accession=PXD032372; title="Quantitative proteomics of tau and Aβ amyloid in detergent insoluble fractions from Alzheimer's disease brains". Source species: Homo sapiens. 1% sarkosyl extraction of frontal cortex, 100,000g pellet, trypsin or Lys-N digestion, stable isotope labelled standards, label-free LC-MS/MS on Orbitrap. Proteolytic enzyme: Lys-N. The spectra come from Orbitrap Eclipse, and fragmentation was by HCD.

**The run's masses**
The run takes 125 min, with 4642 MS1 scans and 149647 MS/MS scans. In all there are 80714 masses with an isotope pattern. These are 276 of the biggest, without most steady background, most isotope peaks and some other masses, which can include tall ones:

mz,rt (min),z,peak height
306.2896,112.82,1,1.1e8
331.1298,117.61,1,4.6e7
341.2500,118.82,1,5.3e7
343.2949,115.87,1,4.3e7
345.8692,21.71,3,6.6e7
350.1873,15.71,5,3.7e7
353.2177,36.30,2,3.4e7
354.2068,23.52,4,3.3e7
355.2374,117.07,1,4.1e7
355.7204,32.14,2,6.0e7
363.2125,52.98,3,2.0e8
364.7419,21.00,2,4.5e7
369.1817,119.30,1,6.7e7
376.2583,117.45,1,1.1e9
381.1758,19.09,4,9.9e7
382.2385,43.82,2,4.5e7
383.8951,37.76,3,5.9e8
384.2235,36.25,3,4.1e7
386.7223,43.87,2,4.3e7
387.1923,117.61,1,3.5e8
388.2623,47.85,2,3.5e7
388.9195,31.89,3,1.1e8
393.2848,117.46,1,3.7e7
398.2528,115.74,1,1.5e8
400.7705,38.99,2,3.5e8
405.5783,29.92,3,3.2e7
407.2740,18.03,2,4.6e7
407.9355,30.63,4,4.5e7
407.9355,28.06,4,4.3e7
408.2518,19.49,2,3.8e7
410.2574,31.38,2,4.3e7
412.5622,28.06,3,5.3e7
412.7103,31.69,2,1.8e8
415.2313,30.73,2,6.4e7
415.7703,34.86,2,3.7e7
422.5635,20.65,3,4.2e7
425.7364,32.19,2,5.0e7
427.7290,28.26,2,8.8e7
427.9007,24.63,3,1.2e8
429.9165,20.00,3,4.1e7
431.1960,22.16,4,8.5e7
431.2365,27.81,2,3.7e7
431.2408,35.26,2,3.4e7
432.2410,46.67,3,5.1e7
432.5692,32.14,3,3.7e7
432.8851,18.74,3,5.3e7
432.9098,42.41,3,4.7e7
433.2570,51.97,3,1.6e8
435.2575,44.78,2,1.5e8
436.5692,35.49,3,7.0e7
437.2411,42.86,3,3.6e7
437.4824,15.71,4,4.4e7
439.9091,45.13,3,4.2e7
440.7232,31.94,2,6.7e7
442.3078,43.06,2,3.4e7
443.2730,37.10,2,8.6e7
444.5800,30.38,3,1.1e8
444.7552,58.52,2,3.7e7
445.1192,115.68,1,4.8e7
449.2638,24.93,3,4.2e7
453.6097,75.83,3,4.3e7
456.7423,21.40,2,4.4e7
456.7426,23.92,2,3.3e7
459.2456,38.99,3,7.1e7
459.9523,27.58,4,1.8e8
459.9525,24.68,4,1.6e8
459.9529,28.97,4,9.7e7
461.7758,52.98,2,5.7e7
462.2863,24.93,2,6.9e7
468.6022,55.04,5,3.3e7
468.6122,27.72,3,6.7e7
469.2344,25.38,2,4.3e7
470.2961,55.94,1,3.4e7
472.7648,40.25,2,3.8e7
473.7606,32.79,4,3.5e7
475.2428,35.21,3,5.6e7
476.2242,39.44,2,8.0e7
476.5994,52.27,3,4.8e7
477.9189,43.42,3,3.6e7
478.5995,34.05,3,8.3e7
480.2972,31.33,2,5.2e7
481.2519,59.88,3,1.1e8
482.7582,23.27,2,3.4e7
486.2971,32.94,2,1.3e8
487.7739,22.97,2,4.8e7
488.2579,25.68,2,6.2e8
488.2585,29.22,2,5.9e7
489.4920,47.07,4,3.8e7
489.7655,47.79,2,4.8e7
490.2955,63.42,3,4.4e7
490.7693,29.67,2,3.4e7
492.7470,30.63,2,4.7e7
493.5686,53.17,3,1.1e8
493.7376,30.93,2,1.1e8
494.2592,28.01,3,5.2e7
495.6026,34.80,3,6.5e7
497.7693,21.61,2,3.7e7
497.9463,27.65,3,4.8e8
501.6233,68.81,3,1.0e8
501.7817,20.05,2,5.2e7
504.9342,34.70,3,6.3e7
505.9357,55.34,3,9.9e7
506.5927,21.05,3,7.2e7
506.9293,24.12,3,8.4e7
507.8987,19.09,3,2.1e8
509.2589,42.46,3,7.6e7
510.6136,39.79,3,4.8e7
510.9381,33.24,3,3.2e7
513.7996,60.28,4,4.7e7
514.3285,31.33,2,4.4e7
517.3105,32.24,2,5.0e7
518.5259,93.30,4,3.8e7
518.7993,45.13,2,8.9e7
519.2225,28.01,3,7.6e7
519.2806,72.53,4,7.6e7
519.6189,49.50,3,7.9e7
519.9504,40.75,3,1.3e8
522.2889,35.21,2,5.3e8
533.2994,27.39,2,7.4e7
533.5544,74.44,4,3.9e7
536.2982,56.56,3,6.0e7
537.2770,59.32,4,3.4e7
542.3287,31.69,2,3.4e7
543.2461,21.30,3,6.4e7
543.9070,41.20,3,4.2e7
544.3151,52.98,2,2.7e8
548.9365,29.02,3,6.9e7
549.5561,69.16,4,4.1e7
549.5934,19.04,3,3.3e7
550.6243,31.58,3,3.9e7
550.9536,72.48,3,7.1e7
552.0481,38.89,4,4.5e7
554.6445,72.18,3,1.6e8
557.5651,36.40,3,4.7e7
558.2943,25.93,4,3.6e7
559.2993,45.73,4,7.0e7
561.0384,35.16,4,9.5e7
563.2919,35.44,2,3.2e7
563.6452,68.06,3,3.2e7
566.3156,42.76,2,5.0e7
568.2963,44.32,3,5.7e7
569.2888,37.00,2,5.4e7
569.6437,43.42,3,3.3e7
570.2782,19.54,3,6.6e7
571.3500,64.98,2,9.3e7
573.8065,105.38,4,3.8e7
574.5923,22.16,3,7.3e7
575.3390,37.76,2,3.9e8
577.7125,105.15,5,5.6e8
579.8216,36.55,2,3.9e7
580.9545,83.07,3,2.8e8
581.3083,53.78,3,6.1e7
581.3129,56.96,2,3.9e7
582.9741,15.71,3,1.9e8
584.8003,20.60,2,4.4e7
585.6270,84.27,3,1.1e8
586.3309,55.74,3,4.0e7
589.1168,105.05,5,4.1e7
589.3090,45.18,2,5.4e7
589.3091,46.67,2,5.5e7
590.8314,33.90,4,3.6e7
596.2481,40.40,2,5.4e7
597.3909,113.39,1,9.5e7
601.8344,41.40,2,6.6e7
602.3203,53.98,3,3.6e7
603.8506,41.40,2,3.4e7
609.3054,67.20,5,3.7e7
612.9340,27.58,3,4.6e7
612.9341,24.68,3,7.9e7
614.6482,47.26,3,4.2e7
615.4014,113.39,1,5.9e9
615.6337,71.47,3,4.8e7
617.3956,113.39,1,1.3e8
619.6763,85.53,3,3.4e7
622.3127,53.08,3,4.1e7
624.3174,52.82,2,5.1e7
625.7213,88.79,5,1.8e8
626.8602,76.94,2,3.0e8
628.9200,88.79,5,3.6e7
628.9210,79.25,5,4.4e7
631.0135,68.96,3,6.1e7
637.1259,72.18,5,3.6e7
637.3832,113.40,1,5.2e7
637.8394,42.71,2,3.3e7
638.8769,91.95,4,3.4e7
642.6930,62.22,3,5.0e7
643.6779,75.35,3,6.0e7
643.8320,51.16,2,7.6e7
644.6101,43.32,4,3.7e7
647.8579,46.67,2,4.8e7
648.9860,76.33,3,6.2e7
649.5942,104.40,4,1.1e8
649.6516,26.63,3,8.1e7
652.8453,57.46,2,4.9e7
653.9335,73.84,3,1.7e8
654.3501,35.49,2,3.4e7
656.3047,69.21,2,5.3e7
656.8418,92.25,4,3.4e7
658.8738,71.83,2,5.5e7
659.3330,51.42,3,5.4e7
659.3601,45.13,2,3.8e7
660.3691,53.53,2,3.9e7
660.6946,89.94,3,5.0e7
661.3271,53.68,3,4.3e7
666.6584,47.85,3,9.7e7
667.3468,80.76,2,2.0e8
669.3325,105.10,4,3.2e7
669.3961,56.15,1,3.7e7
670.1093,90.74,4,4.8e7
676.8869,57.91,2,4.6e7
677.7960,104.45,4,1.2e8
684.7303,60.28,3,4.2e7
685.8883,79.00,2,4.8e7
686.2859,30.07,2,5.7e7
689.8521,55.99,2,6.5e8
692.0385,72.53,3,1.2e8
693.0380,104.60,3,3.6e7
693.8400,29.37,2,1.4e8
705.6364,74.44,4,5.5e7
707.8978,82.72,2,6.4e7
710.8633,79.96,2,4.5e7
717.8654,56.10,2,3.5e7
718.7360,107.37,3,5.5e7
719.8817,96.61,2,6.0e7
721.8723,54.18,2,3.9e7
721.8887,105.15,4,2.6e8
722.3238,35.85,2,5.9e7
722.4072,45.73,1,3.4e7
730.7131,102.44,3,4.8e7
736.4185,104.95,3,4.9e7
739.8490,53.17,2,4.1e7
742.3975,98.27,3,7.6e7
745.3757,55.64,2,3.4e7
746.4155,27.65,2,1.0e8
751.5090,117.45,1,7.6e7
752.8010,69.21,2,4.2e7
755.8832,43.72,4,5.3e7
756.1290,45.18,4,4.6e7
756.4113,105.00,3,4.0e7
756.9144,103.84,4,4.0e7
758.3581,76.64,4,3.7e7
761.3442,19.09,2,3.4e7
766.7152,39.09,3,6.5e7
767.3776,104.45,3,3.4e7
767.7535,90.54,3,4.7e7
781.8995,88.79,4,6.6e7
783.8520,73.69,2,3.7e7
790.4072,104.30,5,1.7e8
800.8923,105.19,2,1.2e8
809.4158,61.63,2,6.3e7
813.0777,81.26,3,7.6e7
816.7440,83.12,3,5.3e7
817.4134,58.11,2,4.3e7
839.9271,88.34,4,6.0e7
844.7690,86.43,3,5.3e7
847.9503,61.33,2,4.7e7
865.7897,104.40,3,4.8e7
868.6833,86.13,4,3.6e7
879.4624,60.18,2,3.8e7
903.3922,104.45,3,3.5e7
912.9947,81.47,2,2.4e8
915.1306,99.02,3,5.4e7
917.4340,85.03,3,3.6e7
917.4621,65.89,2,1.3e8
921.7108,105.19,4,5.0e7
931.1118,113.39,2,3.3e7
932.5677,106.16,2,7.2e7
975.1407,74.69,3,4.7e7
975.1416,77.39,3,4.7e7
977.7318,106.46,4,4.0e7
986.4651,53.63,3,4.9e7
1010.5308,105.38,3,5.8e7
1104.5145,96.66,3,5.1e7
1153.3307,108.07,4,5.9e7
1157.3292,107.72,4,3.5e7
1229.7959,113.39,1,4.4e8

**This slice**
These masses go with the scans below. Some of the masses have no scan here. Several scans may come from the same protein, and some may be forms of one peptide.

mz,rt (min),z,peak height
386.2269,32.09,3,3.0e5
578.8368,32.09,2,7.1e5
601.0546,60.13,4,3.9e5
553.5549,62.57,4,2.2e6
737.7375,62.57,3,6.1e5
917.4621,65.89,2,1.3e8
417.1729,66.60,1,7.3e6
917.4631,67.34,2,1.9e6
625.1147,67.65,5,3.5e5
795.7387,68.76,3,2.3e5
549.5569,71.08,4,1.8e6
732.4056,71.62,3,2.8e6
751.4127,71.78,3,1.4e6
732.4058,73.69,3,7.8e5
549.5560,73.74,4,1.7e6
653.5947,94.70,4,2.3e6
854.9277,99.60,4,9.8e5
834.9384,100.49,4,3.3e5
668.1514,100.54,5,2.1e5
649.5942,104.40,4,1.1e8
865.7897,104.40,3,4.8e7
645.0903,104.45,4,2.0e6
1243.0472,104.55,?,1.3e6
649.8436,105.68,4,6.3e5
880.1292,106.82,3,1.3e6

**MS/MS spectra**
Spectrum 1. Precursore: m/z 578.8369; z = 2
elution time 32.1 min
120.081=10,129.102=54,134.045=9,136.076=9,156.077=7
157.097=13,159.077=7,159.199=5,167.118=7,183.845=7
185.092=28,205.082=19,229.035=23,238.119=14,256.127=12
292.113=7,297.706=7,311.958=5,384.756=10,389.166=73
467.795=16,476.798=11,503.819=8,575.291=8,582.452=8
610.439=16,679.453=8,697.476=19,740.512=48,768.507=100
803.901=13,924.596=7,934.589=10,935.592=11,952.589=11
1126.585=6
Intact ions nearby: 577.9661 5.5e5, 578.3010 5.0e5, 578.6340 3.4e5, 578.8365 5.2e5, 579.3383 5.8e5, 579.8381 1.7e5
Assignment: KRVIISAPSAD [very high]
From: Glyceraldehyde-3-phosphate dehydrogenase (GAPDH, P04406)
Peak assignments:
  134.045 y1
  157.097 int. PS-28
  159.077 int. SA
  185.092 int. PS
  205.082 y2
  238.119 int. SAP-18
  256.127 int. SAP
  292.113 y3
  384.756 b7^2
  389.166 y4
  467.795 b9-18^2
  476.798 b9^2
  610.439 b5
  679.453 b6-18
  697.476 b6
  740.512 a7
  768.507 b7
  924.596 a9
  934.589 b9-18
  935.592 b9-18 13C
  952.589 b9

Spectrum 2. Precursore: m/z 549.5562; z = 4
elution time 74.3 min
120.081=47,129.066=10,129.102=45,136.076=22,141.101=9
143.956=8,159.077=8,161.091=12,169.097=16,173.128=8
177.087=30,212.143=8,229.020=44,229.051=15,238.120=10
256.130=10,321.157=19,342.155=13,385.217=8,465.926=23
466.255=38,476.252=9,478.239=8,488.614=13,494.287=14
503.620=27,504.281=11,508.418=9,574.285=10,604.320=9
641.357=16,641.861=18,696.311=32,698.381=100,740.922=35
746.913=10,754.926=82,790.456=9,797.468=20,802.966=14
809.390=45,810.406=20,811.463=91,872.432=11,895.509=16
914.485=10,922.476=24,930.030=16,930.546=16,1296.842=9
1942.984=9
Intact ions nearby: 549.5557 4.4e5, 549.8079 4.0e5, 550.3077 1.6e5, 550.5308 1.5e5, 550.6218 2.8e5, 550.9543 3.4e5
Assignment: KLWRDGRGALQNIIPASTGAA [high]
From: Glyceraldehyde-3-phosphate dehydrogenase (GAPDH, P04406)
Peak assignments:
  161.091 y2
  238.120 int. PAS-18
  256.130 int. PAS
  465.926 b12^3
  503.620 b13^3
  574.285 y7
  641.357 b11^2
  641.861 b11^2 13C
  698.381 b12^2
  754.926 b13^2
  802.966 b14-17^2
  811.463 b14^2
  895.509 b16^2
  914.485 y10
  930.030 b17-18^2

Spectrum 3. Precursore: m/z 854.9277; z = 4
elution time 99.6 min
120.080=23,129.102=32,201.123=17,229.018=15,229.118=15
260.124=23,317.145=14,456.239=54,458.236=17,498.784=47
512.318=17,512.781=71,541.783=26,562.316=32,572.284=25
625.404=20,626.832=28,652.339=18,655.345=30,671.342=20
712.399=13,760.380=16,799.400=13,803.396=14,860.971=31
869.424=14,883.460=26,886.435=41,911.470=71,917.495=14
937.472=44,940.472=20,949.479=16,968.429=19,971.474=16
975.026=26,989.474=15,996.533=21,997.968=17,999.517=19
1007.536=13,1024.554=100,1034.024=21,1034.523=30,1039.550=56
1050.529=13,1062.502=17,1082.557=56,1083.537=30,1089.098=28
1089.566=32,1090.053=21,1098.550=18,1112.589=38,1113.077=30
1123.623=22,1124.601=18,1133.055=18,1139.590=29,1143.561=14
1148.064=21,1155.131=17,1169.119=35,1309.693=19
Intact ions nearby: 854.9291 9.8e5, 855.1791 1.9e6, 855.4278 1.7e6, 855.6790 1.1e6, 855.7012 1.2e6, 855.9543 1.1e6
Assignment: KVIHDNFGIVEGLMTTVHAITAT[Phospho]QKTVDGPSG [low] or KVIHDNFGIVEGLMTTVHAIT[Phospho]ATQKTVDGPSG [very low]
Positional isomers that this scan does not fully resolve.
From: Glyceraldehyde-3-phosphate dehydrogenase (GAPDH, P04406), if the peptide is right
Peak assignments, taking the likeliest candidate:
  120.080 imm. F
  201.123 int. TV
  229.118 int. VE
  260.124 y3
  317.145 y4
  456.239 b8^2
  512.781 b9^2
  562.316 b10^2
  572.284 y12-98^2
  626.832 b11^2
  655.345 b12^2
  760.380 y8
  883.460 y18-98^2
  886.435 b24^3
  911.470 b8
  971.474 y10-98
  997.968 y19^2
  1007.536 b9-17
  1024.554 b9
  1034.024 y21-98^2
  1034.523 y21-98^2 13C
  1098.550 y22-98^2
  1123.623 b10
  1143.561 y12-98
  1309.693 b12

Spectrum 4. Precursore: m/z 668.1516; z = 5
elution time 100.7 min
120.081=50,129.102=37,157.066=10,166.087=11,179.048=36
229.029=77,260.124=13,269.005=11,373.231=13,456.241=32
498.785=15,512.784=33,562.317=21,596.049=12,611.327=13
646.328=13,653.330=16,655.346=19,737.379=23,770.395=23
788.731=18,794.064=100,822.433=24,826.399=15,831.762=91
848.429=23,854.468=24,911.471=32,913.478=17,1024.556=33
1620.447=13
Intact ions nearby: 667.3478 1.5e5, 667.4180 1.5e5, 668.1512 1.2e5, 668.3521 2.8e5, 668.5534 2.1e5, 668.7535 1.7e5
Assignment: KVIHDNFGIVEGLMTTVHAITATQKTVDGPSG [low]
From: Glyceraldehyde-3-phosphate dehydrogenase (GAPDH, P04406), if the peptide is right
Peak assignments:
  120.081 imm. F
  260.124 y3
  456.241 b8^2
  512.784 b9^2
  562.317 b10^2
  655.346 b12^2
  911.471 b8
  1024.556 b9

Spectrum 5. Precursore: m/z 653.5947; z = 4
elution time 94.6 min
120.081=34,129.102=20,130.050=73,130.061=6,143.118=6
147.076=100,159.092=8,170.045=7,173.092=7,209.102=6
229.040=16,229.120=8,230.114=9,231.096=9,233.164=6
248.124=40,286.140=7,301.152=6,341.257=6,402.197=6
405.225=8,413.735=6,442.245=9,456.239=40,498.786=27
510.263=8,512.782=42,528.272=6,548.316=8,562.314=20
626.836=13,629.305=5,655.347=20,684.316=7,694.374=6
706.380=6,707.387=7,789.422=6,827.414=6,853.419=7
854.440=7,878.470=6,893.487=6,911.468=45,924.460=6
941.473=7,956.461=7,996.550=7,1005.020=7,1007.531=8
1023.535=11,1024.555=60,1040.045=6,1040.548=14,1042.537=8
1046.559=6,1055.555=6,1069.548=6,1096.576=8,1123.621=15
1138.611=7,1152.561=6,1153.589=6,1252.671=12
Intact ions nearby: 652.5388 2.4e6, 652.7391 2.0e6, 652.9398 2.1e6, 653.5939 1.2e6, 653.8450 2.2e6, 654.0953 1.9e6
Assignment: KVIHDNFGIVEGLM[Oxidation]TTVHAITATQ [very high]
From: Glyceraldehyde-3-phosphate dehydrogenase (GAPDH, P04406)
Peak assignments:
  120.081 imm. F
  130.050 y1-17
  147.076 y1
  173.092 int. TA
  209.102 int. HA
  229.120 int. VE
  230.114 y2-18
  231.096 y2-17
  248.124 y2
  286.140 int. VEG
  301.152 y3-18
  341.257 b3
  402.197 y4-18
  456.239 b8^2
  512.782 b9^2
  562.314 b10^2
  626.836 b11^2
  655.347 b12^2
  707.387 b6
  827.414 b15-17^2
  854.440 b7
  911.468 b8
  1007.531 b9-17
  1024.555 b9
  1040.045 b19^2
  1040.548 b19^2 13C
  1042.537 y10
  1096.576 b20^2
  1123.621 b10
  1252.671 b11

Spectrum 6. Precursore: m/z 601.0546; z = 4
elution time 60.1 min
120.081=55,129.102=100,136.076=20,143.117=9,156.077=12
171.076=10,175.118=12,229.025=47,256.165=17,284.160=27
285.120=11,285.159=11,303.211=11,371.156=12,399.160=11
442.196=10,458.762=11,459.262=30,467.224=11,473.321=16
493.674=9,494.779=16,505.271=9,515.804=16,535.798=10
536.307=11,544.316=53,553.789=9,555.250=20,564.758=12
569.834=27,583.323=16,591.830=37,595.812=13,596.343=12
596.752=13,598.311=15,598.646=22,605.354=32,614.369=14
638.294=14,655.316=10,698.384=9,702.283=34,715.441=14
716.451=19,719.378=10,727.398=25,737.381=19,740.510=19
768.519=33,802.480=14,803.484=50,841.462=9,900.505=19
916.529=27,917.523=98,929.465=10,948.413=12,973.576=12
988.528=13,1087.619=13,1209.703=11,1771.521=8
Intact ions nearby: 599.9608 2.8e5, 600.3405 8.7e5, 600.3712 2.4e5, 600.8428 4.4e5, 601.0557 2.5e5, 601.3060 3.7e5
Assignment: KRVIISAPSADAPM[Oxidation]FVM[Oxidation]GVNHE [high]
From: Glyceraldehyde-3-phosphate dehydrogenase (GAPDH, P04406)
Peak assignments:
  120.081 imm. F
  285.120 y2
  371.156 int. PSAD
  399.160 y3
  442.196 int. PSADA
  555.250 y5
  569.834 b11^2
  596.343 b12-18^2
  596.752 y10^2
  605.354 b12^2
  638.294 y6-64
  702.283 y6
  727.398 b14^2
  768.519 b7
  841.462 b16-18^2
  948.413 y8
  1209.703 b12

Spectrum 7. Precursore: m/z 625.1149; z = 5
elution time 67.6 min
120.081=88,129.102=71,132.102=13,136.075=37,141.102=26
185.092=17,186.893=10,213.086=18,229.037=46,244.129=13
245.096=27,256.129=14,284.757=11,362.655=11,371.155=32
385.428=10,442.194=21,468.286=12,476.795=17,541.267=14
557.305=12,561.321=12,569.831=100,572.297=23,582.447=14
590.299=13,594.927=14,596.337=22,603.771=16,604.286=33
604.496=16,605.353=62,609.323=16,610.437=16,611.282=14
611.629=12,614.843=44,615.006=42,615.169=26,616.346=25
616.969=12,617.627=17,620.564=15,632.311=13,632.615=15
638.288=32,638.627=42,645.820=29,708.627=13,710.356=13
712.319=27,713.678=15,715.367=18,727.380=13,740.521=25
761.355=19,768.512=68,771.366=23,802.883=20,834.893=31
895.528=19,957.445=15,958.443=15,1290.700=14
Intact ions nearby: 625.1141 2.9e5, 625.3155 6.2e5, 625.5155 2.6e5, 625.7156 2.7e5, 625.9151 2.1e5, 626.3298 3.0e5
Relative to scan 6, this peptide measures about 720.35 Da heavier. The peaks in common include that scan's b7, b11^2 and b12^2.
Assignment: KRVIISAPSADAPM[Oxidation]FVM[Oxidation]GVNHEKYDNSL [high]
From: Glyceraldehyde-3-phosphate dehydrogenase (GAPDH, P04406)
Peak assignments:
  120.081 imm. F
  132.102 y1
  136.075 imm. Y
  256.129 int. SAP
  371.155 int. PSAD
  442.194 int. PSADA
  468.286 b9-17^2
  476.795 b9^2
  561.321 b11-17^2
  569.831 b11^2
  582.447 a5
  596.337 b12-18^2
  605.353 b12^2
  610.437 b5
  638.288 y16^3
  638.627 y16^3 13C
  761.355 y13^2
  768.512 b7
  834.893 y14^2

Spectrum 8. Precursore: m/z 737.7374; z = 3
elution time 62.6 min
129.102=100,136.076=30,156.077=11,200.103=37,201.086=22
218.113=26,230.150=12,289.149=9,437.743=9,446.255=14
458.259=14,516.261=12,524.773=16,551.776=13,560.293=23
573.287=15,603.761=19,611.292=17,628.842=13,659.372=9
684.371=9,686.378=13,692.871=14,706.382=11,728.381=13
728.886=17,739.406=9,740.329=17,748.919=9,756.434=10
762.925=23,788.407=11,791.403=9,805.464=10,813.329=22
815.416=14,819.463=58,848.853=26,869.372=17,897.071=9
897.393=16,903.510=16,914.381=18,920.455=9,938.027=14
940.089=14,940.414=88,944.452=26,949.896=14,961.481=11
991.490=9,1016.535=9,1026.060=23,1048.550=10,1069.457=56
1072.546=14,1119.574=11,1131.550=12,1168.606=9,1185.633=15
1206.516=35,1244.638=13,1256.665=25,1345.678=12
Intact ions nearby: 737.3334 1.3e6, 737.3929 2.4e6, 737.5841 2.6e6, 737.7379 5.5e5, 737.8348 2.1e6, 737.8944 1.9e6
Assignment: KLW[Oxidation]RDGRGALQNIIPASTGAA [very low]
From: Glyceraldehyde-3-phosphate dehydrogenase (GAPDH, P04406), if the peptide is right
Peak assignments:
  200.103 y3-18
  218.113 y3
  706.382 b12^2
  748.919 y16^2
  762.925 b13^2
  819.463 b14^2
  903.510 b16^2
  938.027 b17-18^2
  1026.060 b19^2

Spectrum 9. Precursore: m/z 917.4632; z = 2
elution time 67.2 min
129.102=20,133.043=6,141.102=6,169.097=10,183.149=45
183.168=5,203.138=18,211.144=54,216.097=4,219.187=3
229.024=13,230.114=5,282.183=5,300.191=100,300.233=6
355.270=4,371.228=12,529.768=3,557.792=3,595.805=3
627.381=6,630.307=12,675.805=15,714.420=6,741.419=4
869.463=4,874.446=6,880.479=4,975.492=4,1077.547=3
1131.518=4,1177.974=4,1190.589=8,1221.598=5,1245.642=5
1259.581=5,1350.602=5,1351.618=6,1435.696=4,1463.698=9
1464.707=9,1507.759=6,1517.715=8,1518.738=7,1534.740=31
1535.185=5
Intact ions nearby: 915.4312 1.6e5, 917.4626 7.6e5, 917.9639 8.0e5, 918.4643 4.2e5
Assignment: KIISNASC[Carbamidomethyl]TTNC[Carbamidomethyl]LAPLA [very high]
From: Glyceraldehyde-3-phosphate dehydrogenase (GAPDH, P04406)
Peak assignments:
  133.043 imm. C(cam)
  141.102 int. AP-28
  169.097 int. AP
  183.149 int. PL-28
  203.138 y2
  211.144 int. PL
  216.097 int. TN
  282.183 y3-18
  300.191 y3
  355.270 b3
  371.228 y4
  529.768 b10-18^2
  595.805 b11^2
  627.381 b6
  675.805 b12^2
  714.420 b7
  874.446 b8
  975.492 b9
  1190.589 b11
  1350.602 b12
  1435.696 a13
  1463.698 b13
  1464.707 b13 13C
  1517.715 b14-17
  1534.740 b14

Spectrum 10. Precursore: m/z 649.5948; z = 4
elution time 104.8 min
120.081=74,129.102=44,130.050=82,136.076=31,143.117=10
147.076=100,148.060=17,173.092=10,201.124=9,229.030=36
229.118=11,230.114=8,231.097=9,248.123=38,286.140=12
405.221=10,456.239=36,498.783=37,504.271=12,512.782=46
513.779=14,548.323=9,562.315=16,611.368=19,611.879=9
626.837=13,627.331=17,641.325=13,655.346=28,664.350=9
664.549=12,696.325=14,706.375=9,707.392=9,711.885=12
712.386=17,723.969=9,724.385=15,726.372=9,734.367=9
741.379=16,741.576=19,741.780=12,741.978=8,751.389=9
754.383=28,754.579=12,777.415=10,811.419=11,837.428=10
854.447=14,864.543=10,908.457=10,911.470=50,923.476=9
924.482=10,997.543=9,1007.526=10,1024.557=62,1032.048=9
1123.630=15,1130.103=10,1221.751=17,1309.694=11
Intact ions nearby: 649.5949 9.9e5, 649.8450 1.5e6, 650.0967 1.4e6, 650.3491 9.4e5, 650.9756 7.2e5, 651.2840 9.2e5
Compared with scan 5, this peptide measures about 16.00 Da lighter. Shared peaks include that scan's b9, b9^2, b10, b10^2, b11^2, b12^2, y1 and y2. Moved by the same mass, divided by the ion's charge: scan 5's b19^2 to 1032.048.
Assignment: KVIHDNFGIVEGLMTTVHAITATQ [very high]
From: Glyceraldehyde-3-phosphate dehydrogenase (GAPDH, P04406)
Peak assignments:
  120.081 imm. F
  130.050 y1-17
  147.076 y1
  173.092 int. TA
  201.124 int. TV
  229.118 int. VE
  230.114 y2-18
  231.097 y2-17
  248.123 y2
  286.140 int. VEG
  456.239 b8^2
  504.271 b9-17^2
  512.782 b9^2
  562.315 b10^2
  626.837 b11^2
  655.346 b12^2
  707.392 b6
  711.885 b13^2
  712.386 b13^2 13C
  741.379 y7
  777.415 b14^2
  837.428 b7-17
  854.447 b7
  911.470 b8
  924.482 y9-17
  1007.526 b9-17
  1024.557 b9
  1032.048 b19^2
  1123.630 b10
  1130.103 b21-18^2
  1309.694 b12

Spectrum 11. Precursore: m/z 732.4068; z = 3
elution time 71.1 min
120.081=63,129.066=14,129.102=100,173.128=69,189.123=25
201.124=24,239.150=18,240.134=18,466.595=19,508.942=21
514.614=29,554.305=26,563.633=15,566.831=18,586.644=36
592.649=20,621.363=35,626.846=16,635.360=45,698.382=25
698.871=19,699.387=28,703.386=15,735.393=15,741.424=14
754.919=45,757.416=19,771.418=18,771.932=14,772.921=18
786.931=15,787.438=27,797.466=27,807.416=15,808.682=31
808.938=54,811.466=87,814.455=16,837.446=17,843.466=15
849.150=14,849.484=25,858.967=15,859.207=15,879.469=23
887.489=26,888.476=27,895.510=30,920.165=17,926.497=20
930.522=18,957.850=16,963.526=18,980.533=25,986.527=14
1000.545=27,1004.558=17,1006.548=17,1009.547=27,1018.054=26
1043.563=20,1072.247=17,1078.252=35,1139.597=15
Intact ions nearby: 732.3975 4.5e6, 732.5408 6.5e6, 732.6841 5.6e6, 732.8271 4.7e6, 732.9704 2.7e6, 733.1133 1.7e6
Same neutral mass as scan 2, at another charge, but 3 min earlier. Shared peaks include scan 2's b12^2, b13^2, b14^2 and b16^2.
Assignment: KLWRDGRGALQNIIPASTGAA [high]
From: Glyceraldehyde-3-phosphate dehydrogenase (GAPDH, P04406)
Peak assignments:
  698.382 b12^2
  699.387 b5
  754.919 b13^2
  811.466 b14^2
  895.510 b16^2
  930.522 b17-17^2
  980.533 b18-18^2
  1009.547 b19-17^2
  1018.054 b19^2

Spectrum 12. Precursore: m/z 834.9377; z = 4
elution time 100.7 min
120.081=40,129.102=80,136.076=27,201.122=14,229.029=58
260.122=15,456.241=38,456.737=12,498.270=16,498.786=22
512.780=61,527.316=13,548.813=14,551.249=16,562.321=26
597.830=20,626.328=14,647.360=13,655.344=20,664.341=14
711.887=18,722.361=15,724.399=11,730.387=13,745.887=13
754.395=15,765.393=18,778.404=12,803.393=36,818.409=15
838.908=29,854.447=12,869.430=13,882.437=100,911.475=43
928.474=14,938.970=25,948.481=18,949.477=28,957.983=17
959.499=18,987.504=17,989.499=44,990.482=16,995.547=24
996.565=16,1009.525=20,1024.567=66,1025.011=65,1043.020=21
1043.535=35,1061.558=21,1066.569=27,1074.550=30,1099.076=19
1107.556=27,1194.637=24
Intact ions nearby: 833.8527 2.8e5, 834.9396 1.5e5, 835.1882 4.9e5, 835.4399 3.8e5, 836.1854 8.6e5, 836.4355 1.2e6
Compared with scan 10, this peptide measures about 741.37 Da heavier. Recurring here: that scan's b7, b8, b8^2, b9, b9^2, b10^2, b12^2 and b13^2. Shifted by that mass: that scan's y2 to 989.499 (y10 here).
Assignment: KVIHDNFGIVEGLMTTVHAITATQKTVDGPSG [high]
From: Glyceraldehyde-3-phosphate dehydrogenase (GAPDH, P04406)
Peak assignments:
  120.081 imm. F
  260.122 y3
  456.241 b8^2
  512.780 b9^2
  562.321 b10^2
  655.344 b12^2
  664.341 y14-18^2
  711.887 b13^2
  854.447 b7
  911.475 b8
  949.477 y19-17^2
  957.983 y19^2
  987.504 b18-18^2
  989.499 y10
  996.565 a9
  1024.567 b9
  1043.020 y21^2
  1107.556 y22^2
Apparently also in the isolation window: KPVTTPEEIAQVATISANGDKEIGNIISDAMK, 4+, precursor 835.94. Ions: b5 527.316, y5 551.249, y9 948.481, y10 1061.558, b11 1194.637

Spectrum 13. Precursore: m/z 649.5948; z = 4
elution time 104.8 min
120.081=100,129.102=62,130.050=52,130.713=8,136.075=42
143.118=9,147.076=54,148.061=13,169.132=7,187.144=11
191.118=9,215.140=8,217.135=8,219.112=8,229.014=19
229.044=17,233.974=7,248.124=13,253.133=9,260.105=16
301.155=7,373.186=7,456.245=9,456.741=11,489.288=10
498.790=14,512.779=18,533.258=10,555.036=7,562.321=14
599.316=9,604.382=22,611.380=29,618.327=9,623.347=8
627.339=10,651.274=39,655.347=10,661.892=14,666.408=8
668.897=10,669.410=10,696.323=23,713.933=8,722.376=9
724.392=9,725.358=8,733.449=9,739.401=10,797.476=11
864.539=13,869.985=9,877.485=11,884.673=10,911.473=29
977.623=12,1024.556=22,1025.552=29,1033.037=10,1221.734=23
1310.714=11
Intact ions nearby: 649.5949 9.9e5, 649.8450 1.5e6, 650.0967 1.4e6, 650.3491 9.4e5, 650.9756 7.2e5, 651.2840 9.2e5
Same precursor as scan 10 and at about the same time. Shared peaks include that scan's b8, b8^2, b9, b9^2, b10^2, b12^2, y1 and y2.
Assignment: KVIHDNFGIVEGLMTTVHAITATQ [high]
From: Glyceraldehyde-3-phosphate dehydrogenase (GAPDH, P04406)
Peak assignments:
  120.081 imm. F
  130.050 y1-17
  147.076 y1
  248.124 y2
  301.155 y3-18
  456.245 b8^2
  512.779 b9^2
  562.321 b10^2
  618.327 b11-17^2
  655.347 b12^2
  911.473 b8
  1024.556 b9
  1025.552 b9 13C

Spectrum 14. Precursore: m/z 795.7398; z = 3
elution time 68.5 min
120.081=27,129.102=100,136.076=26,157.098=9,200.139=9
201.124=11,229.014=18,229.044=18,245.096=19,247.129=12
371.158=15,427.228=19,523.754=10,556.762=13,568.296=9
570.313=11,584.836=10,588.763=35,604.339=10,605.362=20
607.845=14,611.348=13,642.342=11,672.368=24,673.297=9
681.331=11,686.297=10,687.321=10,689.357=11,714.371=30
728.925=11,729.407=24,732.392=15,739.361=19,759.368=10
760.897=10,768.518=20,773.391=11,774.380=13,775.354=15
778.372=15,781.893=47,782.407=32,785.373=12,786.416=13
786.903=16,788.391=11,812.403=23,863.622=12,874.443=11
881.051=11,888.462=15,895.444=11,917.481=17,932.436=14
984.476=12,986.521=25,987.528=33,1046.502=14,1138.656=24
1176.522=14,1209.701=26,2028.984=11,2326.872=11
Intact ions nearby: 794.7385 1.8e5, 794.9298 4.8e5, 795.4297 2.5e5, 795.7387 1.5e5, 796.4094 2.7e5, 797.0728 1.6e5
Against scan 6, the neutral mass is about 15.99 Da lighter. Shared peaks include scan 6's b7, b12 and b12^2. Moved by the same mass, divided by the ion's charge: scan 6's y6 to 686.297, y8 to 932.436, y10^2 to 588.763.
Assignment: KRVIISAPSADAPM[Oxidation]FVMGVNHE [high]
From: Glyceraldehyde-3-phosphate dehydrogenase (GAPDH, P04406)
Peak assignments:
  120.081 imm. F
  588.763 y10^2
  605.362 b12^2
  673.297 y12-17^2
  686.297 y6
  768.518 b7
  785.373 y7
  932.436 y8
  1138.656 b11
  1176.522 y10
  1209.701 b12

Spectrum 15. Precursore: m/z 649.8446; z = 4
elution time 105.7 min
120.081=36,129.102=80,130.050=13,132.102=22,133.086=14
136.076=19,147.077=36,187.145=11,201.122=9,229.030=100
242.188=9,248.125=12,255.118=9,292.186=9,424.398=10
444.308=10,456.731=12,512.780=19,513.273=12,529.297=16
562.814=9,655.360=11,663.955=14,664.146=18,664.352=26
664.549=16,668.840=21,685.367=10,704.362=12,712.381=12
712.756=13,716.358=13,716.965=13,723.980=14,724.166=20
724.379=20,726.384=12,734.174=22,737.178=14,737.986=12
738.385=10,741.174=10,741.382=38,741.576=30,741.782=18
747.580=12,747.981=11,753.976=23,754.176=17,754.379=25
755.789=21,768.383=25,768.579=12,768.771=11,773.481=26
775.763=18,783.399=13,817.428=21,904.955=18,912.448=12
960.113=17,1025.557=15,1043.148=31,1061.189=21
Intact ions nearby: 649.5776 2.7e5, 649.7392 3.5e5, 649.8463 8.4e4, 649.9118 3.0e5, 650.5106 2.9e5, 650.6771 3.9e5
Relative to scan 10, this peptide measures about 1.00 Da heavier. The peaks in common include that scan's y1, y2 and y7. Shifted by that mass, divided by the ion's charge: that scan's b8 to 912.448, b8^2 to 456.731, b9 to 1025.557, b9^2 to 513.273, b10^2 to 562.814.
Assignment: KVIHDN[Deamidated]FGIVEGLMTTVHAITATQ [moderate]
From: Glyceraldehyde-3-phosphate dehydrogenase (GAPDH, P04406), if the peptide is right
Peak assignments:
  120.081 imm. F
  130.050 y1-17
  147.077 y1
  248.125 y2
  456.731 b8^2
  512.780 y10-18^2
  513.273 b9^2
  562.814 b10^2
  712.381 b13^2
  726.384 b20^3
  741.382 y7
  817.428 b23^3
  912.448 b8
  1025.557 b9

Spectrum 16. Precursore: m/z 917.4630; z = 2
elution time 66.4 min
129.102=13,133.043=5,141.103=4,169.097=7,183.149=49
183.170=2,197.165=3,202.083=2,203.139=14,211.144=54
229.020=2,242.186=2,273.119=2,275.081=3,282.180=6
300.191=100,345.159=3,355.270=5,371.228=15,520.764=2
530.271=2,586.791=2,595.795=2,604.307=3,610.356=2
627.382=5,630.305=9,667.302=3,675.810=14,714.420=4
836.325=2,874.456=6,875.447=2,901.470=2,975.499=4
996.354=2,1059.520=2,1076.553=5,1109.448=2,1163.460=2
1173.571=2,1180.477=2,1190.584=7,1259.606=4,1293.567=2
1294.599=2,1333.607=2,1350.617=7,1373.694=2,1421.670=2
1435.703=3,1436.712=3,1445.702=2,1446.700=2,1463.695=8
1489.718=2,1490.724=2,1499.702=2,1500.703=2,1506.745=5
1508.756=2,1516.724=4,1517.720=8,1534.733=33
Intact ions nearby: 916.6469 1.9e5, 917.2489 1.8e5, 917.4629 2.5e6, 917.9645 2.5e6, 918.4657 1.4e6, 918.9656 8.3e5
Same precursor as scan 9. The peaks in common include that scan's b11^2, b12, b12^2, b13, b14, y2, y3 and y4.
Assignment: KIISNASC[Carbamidomethyl]TTNC[Carbamidomethyl]LAPLA [very high]
From: Glyceraldehyde-3-phosphate dehydrogenase (GAPDH, P04406)
Peak assignments:
  133.043 imm. C(cam)
  141.103 int. AP-28
  169.097 int. AP
  183.149 int. PL-28
  202.083 int. SN
  203.139 y2
  211.144 int. PL
  242.186 b2
  273.119 int. SNA
  275.081 int. NC[Carbamidomethyl]
  282.180 y3-18
  300.191 y3
  345.159 int. C[Carbamidomethyl]LA
  355.270 b3
  371.228 y4
  586.791 b11-18^2
  595.795 b11^2
  610.356 b6-17
  627.382 b6
  667.302 b12-17^2
  675.810 b12^2
  714.420 b7
  975.499 b9
  1059.520 b10-17
  1190.584 b11
  1350.617 b12
  1435.703 a13
  1436.712 a13 13C
  1463.695 b13
  1506.745 a14
  1516.724 b14-18
  1517.720 b14-17
  1534.733 b14

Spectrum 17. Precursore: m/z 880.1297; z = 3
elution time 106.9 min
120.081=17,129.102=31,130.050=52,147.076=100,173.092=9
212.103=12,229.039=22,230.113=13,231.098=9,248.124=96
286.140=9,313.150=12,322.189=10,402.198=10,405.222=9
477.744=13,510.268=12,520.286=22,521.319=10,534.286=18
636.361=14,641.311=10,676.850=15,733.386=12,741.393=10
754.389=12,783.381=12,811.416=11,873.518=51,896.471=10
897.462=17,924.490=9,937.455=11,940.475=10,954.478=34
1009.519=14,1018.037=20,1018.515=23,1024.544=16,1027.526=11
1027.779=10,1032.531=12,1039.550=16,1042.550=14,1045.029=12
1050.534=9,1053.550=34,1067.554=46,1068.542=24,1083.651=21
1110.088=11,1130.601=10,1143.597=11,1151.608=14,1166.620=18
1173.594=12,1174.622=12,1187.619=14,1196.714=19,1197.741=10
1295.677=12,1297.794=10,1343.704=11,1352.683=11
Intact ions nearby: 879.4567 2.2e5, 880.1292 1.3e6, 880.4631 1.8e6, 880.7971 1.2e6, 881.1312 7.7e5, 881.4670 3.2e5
Against scan 10, this peptide measures about 43.02 Da heavier. Shared peaks include scan 10's y1, y2 and y7. Moved by the same mass, divided by the ion's charge: that scan's b7 to 897.462, b8 to 954.478, b8^2 to 477.744, b9 to 1067.554, b9^2 to 534.286.
Assignment: [Carbamyl]-KVIHDNFGIVEGLMTTVHAITATQ [moderate] or K[Carbamyl]VIHDNFGIVEGLMTTVHAITATQ [very low]
Positional isomers that this scan does not fully resolve.
From: Glyceraldehyde-3-phosphate dehydrogenase (GAPDH, P04406), if the peptide is right
Peak assignments, taking the likeliest candidate:
  120.081 imm. F
  130.050 y1-17
  147.076 y1
  173.092 int. TA
  230.113 y2-18
  231.098 y2-17
  248.124 y2
  286.140 int. VEG
  322.189 int. HAI
  402.198 y4-18
  477.744 b8^2
  521.319 b4
  534.286 b9^2
  676.850 b12^2
  733.386 b13^2
  741.393 y7
  897.462 b7
  924.490 y9-17
  937.455 b8-17
  940.475 b17-18^2
  954.478 b8
  1009.519 b18-17^2
  1018.037 b18^2
  1024.544 y10-18
  1042.550 y10
  1045.029 b19-17^2
  1050.534 b9-17
  1053.550 b19^2
  1067.554 b9
  1110.088 b20^2
  1151.608 b21-18^2
  1166.620 b10
  1173.594 y11
  1187.619 b22-17^2
  1295.677 b11
  1343.704 y13
  1352.683 b12

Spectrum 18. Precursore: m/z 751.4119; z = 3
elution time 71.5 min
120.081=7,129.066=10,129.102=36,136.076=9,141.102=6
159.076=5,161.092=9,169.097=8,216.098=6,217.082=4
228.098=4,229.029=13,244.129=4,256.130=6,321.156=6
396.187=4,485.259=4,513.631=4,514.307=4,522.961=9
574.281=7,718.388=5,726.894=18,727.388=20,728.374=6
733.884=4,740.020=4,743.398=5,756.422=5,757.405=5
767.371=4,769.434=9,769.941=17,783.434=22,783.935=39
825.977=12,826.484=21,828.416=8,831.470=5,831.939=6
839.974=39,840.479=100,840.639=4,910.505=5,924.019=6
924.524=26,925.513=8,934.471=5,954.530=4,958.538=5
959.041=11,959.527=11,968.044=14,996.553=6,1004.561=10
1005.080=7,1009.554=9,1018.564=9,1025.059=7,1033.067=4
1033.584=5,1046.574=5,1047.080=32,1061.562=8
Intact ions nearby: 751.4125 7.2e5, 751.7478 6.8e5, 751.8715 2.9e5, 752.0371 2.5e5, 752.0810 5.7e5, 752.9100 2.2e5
Assignment: KLWRD[Carbamidomethyl]GRGALQNIIPASTGAA [very low] or [Carbamidomethyl]-KLWRDGRGALQNIIPASTGAA [very low]
Positional isomers that this scan does not fully resolve.
From: Glyceraldehyde-3-phosphate dehydrogenase (GAPDH, P04406), if the peptide is right
Peak assignments, taking the likeliest candidate:
  161.092 y2
  256.130 int. PAS
  574.281 y7
  718.388 b12-17^2
  726.894 b12^2
  756.422 b5
  783.434 b13^2
  783.935 b13^2 13C
  831.470 b14-17^2
  839.974 b14^2
  924.019 b16^2
  958.538 b17-18^2
  959.041 b17-18^2 13C
  1009.554 b18-17^2
  1046.574 b19^2

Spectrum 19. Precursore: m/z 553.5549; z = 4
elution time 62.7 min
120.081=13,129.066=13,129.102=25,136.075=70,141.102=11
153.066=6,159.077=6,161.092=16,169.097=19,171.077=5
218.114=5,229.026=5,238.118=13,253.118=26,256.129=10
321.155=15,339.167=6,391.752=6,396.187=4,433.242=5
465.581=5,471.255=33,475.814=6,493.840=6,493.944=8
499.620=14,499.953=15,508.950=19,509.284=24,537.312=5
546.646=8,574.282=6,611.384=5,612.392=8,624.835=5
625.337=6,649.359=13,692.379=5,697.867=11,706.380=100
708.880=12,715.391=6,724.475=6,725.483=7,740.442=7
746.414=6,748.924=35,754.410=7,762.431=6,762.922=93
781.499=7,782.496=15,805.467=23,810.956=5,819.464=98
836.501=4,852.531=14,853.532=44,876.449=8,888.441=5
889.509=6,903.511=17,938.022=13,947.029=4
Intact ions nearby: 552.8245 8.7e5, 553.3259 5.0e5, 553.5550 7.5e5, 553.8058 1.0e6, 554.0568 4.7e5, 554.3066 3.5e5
Assignment: KLW[Oxidation]RDGRGALQNIIPASTGAA [very low]
From: Glyceraldehyde-3-phosphate dehydrogenase (GAPDH, P04406), if the peptide is right
Peak assignments:
  129.066 int. GA
  141.102 int. PA-28
  159.077 int. AS
  161.092 y2
  169.097 int. PA
  218.114 y3
  238.118 int. PAS-18
  256.129 int. PAS
  433.242 b11^3
  471.255 b12^3
  508.950 b13^3
  509.284 b13^3 13C
  546.646 b14^3
  574.282 y7
  649.359 b11^2
  697.867 b12-17^2
  706.380 b12^2
  715.391 b5
  762.922 b13^2
  810.956 b14-17^2
  819.464 b14^2
  903.511 b16^2
  938.022 b17-18^2
  947.029 b17^2

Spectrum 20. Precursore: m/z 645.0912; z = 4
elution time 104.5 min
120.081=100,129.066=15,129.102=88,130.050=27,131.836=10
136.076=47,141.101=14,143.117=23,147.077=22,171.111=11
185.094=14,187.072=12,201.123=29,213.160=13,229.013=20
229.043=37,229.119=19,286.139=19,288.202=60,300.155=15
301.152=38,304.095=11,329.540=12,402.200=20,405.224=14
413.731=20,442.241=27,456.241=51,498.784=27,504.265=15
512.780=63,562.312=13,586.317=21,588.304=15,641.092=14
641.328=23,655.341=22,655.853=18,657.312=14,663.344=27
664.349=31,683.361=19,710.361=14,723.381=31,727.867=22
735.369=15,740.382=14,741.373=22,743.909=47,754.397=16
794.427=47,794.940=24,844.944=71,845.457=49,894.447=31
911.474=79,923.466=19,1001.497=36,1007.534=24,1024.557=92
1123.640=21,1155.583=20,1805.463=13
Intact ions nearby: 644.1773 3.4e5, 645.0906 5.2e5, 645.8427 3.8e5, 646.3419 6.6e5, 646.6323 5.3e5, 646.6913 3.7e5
Assignment: KVIHDNFGIVEGLMTTVHAITAT[Dehydrated]Q [very low] or KVIHDNFGIVEGLMTTVHAIT[Dehydrated]ATQ [very low]
Positional isomers that this scan does not fully resolve.
From: Glyceraldehyde-3-phosphate dehydrogenase (GAPDH, P04406), if the peptide is right
Peak assignments, taking the likeliest candidate:
  120.081 imm. F
  129.066 y1-18
  130.050 y1-17
  143.117 int. GI-28
  147.077 y1
  171.111 int. GI
  187.072 int. EG
  201.123 int. TV
  213.160 int. VI
  229.119 int. VE
  286.139 int. VEG
  300.155 int. EGL
  301.152 y3
  402.200 y4
  456.241 b8^2
  504.265 b9-17^2
  512.780 b9^2
  562.312 b10^2
  586.317 y6
  588.304 y22^4
  655.341 b12^2
  663.344 y13^2
  723.381 y7
  727.867 y14^2
  894.447 b8-17
  911.474 b8
  1007.534 b9-17
  1024.557 b9
  1123.640 b10
  1155.583 y11

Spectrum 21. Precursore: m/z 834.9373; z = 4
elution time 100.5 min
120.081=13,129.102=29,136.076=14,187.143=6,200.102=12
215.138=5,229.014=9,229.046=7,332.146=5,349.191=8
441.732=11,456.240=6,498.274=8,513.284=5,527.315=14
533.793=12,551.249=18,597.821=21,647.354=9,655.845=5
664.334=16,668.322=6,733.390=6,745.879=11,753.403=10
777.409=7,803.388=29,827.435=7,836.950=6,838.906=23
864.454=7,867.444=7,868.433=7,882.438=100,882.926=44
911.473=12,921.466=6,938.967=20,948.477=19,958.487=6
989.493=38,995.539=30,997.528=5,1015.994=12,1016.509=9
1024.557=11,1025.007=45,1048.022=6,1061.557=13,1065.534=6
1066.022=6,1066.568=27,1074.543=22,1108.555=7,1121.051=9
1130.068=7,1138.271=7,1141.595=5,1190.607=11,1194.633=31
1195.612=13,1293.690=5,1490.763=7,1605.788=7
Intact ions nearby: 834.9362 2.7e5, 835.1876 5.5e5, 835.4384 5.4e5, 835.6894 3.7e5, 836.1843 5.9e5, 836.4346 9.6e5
The same precursor as scan 12 and at about the same time. Recurring here: that scan's b8, b8^2, b9 and y10.
Assignment: KVIHDNFGIVEGLMTTVHAITATQKTVDGPSG [low]
From: Glyceraldehyde-3-phosphate dehydrogenase (GAPDH, P04406), if the peptide is right
Peak assignments:
  120.081 imm. F
  456.240 b8^2
  777.409 b14^2
  911.473 b8
  989.493 y10
  1024.557 b9

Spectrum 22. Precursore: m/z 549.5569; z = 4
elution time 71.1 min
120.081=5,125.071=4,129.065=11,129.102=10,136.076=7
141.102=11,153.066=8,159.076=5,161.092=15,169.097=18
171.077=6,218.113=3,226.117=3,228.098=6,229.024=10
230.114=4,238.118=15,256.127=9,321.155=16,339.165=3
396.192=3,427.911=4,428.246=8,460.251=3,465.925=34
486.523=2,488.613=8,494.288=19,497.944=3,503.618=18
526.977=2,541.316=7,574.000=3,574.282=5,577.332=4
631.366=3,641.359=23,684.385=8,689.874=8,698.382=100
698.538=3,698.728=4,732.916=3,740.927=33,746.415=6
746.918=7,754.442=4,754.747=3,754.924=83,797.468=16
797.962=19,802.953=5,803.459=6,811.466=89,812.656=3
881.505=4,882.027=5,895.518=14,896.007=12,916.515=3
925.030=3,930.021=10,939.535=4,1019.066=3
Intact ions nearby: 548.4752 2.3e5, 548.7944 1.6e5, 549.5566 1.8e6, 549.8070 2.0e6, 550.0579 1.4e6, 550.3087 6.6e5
Same neutral mass as scan 11, at another charge and at about the same time. The peaks in common include scan 11's b12^2, b13^2, b14^2 and b16^2.
Assignment: KLWRDGRGALQNIIPASTGAA [high]
From: Glyceraldehyde-3-phosphate dehydrogenase (GAPDH, P04406)
Peak assignments:
  129.065 int. GA
  141.102 int. PA-28
  159.076 int. AS
  161.092 y2
  169.097 int. PA
  218.113 y3
  230.114 int. TGA
  238.118 int. PAS-18
  256.127 int. PAS
  427.911 b11^3
  465.925 b12^3
  503.618 b13^3
  541.316 b14^3
  574.282 y7
  577.332 b10^2
  641.359 b11^2
  689.874 b12-17^2
  698.382 b12^2
  746.415 b13-17^2
  746.918 b13-17^2 13C
  754.924 b13^2
  802.953 b14-17^2
  803.459 b14-17^2 13C
  811.466 b14^2
  895.518 b16^2
  930.021 b17-18^2

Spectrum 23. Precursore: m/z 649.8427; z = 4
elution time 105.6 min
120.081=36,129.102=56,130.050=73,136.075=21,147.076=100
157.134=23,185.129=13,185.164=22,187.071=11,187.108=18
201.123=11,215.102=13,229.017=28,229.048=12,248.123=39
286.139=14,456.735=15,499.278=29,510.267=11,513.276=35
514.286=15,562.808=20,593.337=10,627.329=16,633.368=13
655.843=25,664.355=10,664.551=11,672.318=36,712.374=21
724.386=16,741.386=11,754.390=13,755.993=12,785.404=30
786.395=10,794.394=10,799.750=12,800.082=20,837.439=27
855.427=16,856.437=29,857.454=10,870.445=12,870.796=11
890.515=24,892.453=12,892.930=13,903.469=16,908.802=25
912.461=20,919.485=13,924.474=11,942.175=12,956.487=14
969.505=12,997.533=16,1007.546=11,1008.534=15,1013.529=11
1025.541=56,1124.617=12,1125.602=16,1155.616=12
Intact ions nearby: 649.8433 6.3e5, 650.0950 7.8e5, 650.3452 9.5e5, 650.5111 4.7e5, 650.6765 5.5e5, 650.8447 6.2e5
Against scan 10, this peptide measures about 0.99 Da heavier. Recurring here: scan 10's y1, y2 and y7. Moved by the same mass, divided by the ion's charge: scan 10's b7 to 855.427, b8 to 912.461, b8^2 to 456.735, b9 to 1025.541, b9^2 to 513.276.
Assignment: KVIHDN[Deamidated]FGIVEGLMTTVHAITATQ [high]
From: Glyceraldehyde-3-phosphate dehydrogenase (GAPDH, P04406)
Peak assignments:
  120.081 imm. F
  130.050 y1-17
  147.076 y1
  157.134 int. AI-28
  185.129 int. AI
  187.071 int. EG
  201.123 int. TV
  248.123 y2
  286.139 int. VEG
  456.735 b8^2
  513.276 b9^2
  562.808 b10^2
  593.337 b5
  627.329 b11^2
  655.843 b12^2
  712.374 b13^2
  741.386 y7
  786.395 y15^2
  837.439 b7-18
  855.427 b7
  870.445 b16-17^2
  912.461 b8
  919.485 b17-18^2
  924.474 y9-17
  1007.546 b9-18
  1008.534 b9-17
  1025.541 b9
  1124.617 b10

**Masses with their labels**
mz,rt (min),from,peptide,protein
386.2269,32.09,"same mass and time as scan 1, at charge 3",KRVIISAPSAD,GAPDH
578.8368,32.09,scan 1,KRVIISAPSAD,GAPDH
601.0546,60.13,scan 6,KRVIISAPSADAPM[Oxidation]FVM[Oxidation]GVNHE,GAPDH
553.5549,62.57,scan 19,KLW[Oxidation]RDGRGALQNIIPASTGAA (only a guess),"GAPDH, if the peptide is right"
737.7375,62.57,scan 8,KLW[Oxidation]RDGRGALQNIIPASTGAA (only a guess),"GAPDH, if the peptide is right"
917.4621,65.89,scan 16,KIISNASC[Carbamidomethyl]TTNC[Carbamidomethyl]LAPLA,GAPDH
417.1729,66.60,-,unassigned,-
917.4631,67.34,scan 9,KIISNASC[Carbamidomethyl]TTNC[Carbamidomethyl]LAPLA,GAPDH
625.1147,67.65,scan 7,KRVIISAPSADAPM[Oxidation]FVM[Oxidation]GVNHEKYDNSL,GAPDH
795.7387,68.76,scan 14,KRVIISAPSADAPM[Oxidation]FVMGVNHE,GAPDH
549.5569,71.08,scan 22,KLWRDGRGALQNIIPASTGAA,GAPDH
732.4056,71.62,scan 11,KLWRDGRGALQNIIPASTGAA,GAPDH
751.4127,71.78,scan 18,KLWRD[Carbamidomethyl]GRGALQNIIPASTGAA (only a guess),"GAPDH, if the peptide is right"
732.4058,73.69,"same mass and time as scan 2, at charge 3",KLWRDGRGALQNIIPASTGAA,GAPDH
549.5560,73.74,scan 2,KLWRDGRGALQNIIPASTGAA,GAPDH
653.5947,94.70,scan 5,KVIHDNFGIVEGLM[Oxidation]TTVHAITATQ,GAPDH
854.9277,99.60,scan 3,KVIHDNFGIVEGLMTTVHAITAT[Phospho]QKTVDGPSG (only a guess),"GAPDH, if the peptide is right"
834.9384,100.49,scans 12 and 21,KVIHDNFGIVEGLMTTVHAITATQKTVDGPSG,GAPDH
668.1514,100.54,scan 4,KVIHDNFGIVEGLMTTVHAITATQKTVDGPSG (uncertain),"GAPDH, if the peptide is right"
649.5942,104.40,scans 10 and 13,KVIHDNFGIVEGLMTTVHAITATQ,GAPDH
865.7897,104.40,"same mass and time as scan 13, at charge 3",KVIHDNFGIVEGLMTTVHAITATQ,GAPDH
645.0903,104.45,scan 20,KVIHDNFGIVEGLMTTVHAITAT[Dehydrated]Q (only a guess),"GAPDH, if the peptide is right"
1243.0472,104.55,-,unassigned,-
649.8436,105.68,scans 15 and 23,KVIHDN[Deamidated]FGIVEGLMTTVHAITATQ,GAPDH
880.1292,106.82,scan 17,[Carbamyl]-KVIHDNFGIVEGLMTTVHAITATQ (uncertain),"GAPDH, if the peptide is right"

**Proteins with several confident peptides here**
- Scans 1, 2, 5, 6, 7, 9, 10, 11, 12, 13, 14, 16, 22 and 23: 7 peptides of Glyceraldehyde-3-phosphate dehydrogenase (GAPDH, P04406). These scans cover residues 117-214 of its 335 residues. Scans 3, 4, 8, 15, 17, 18, 19, 20 and 21 may belong here too.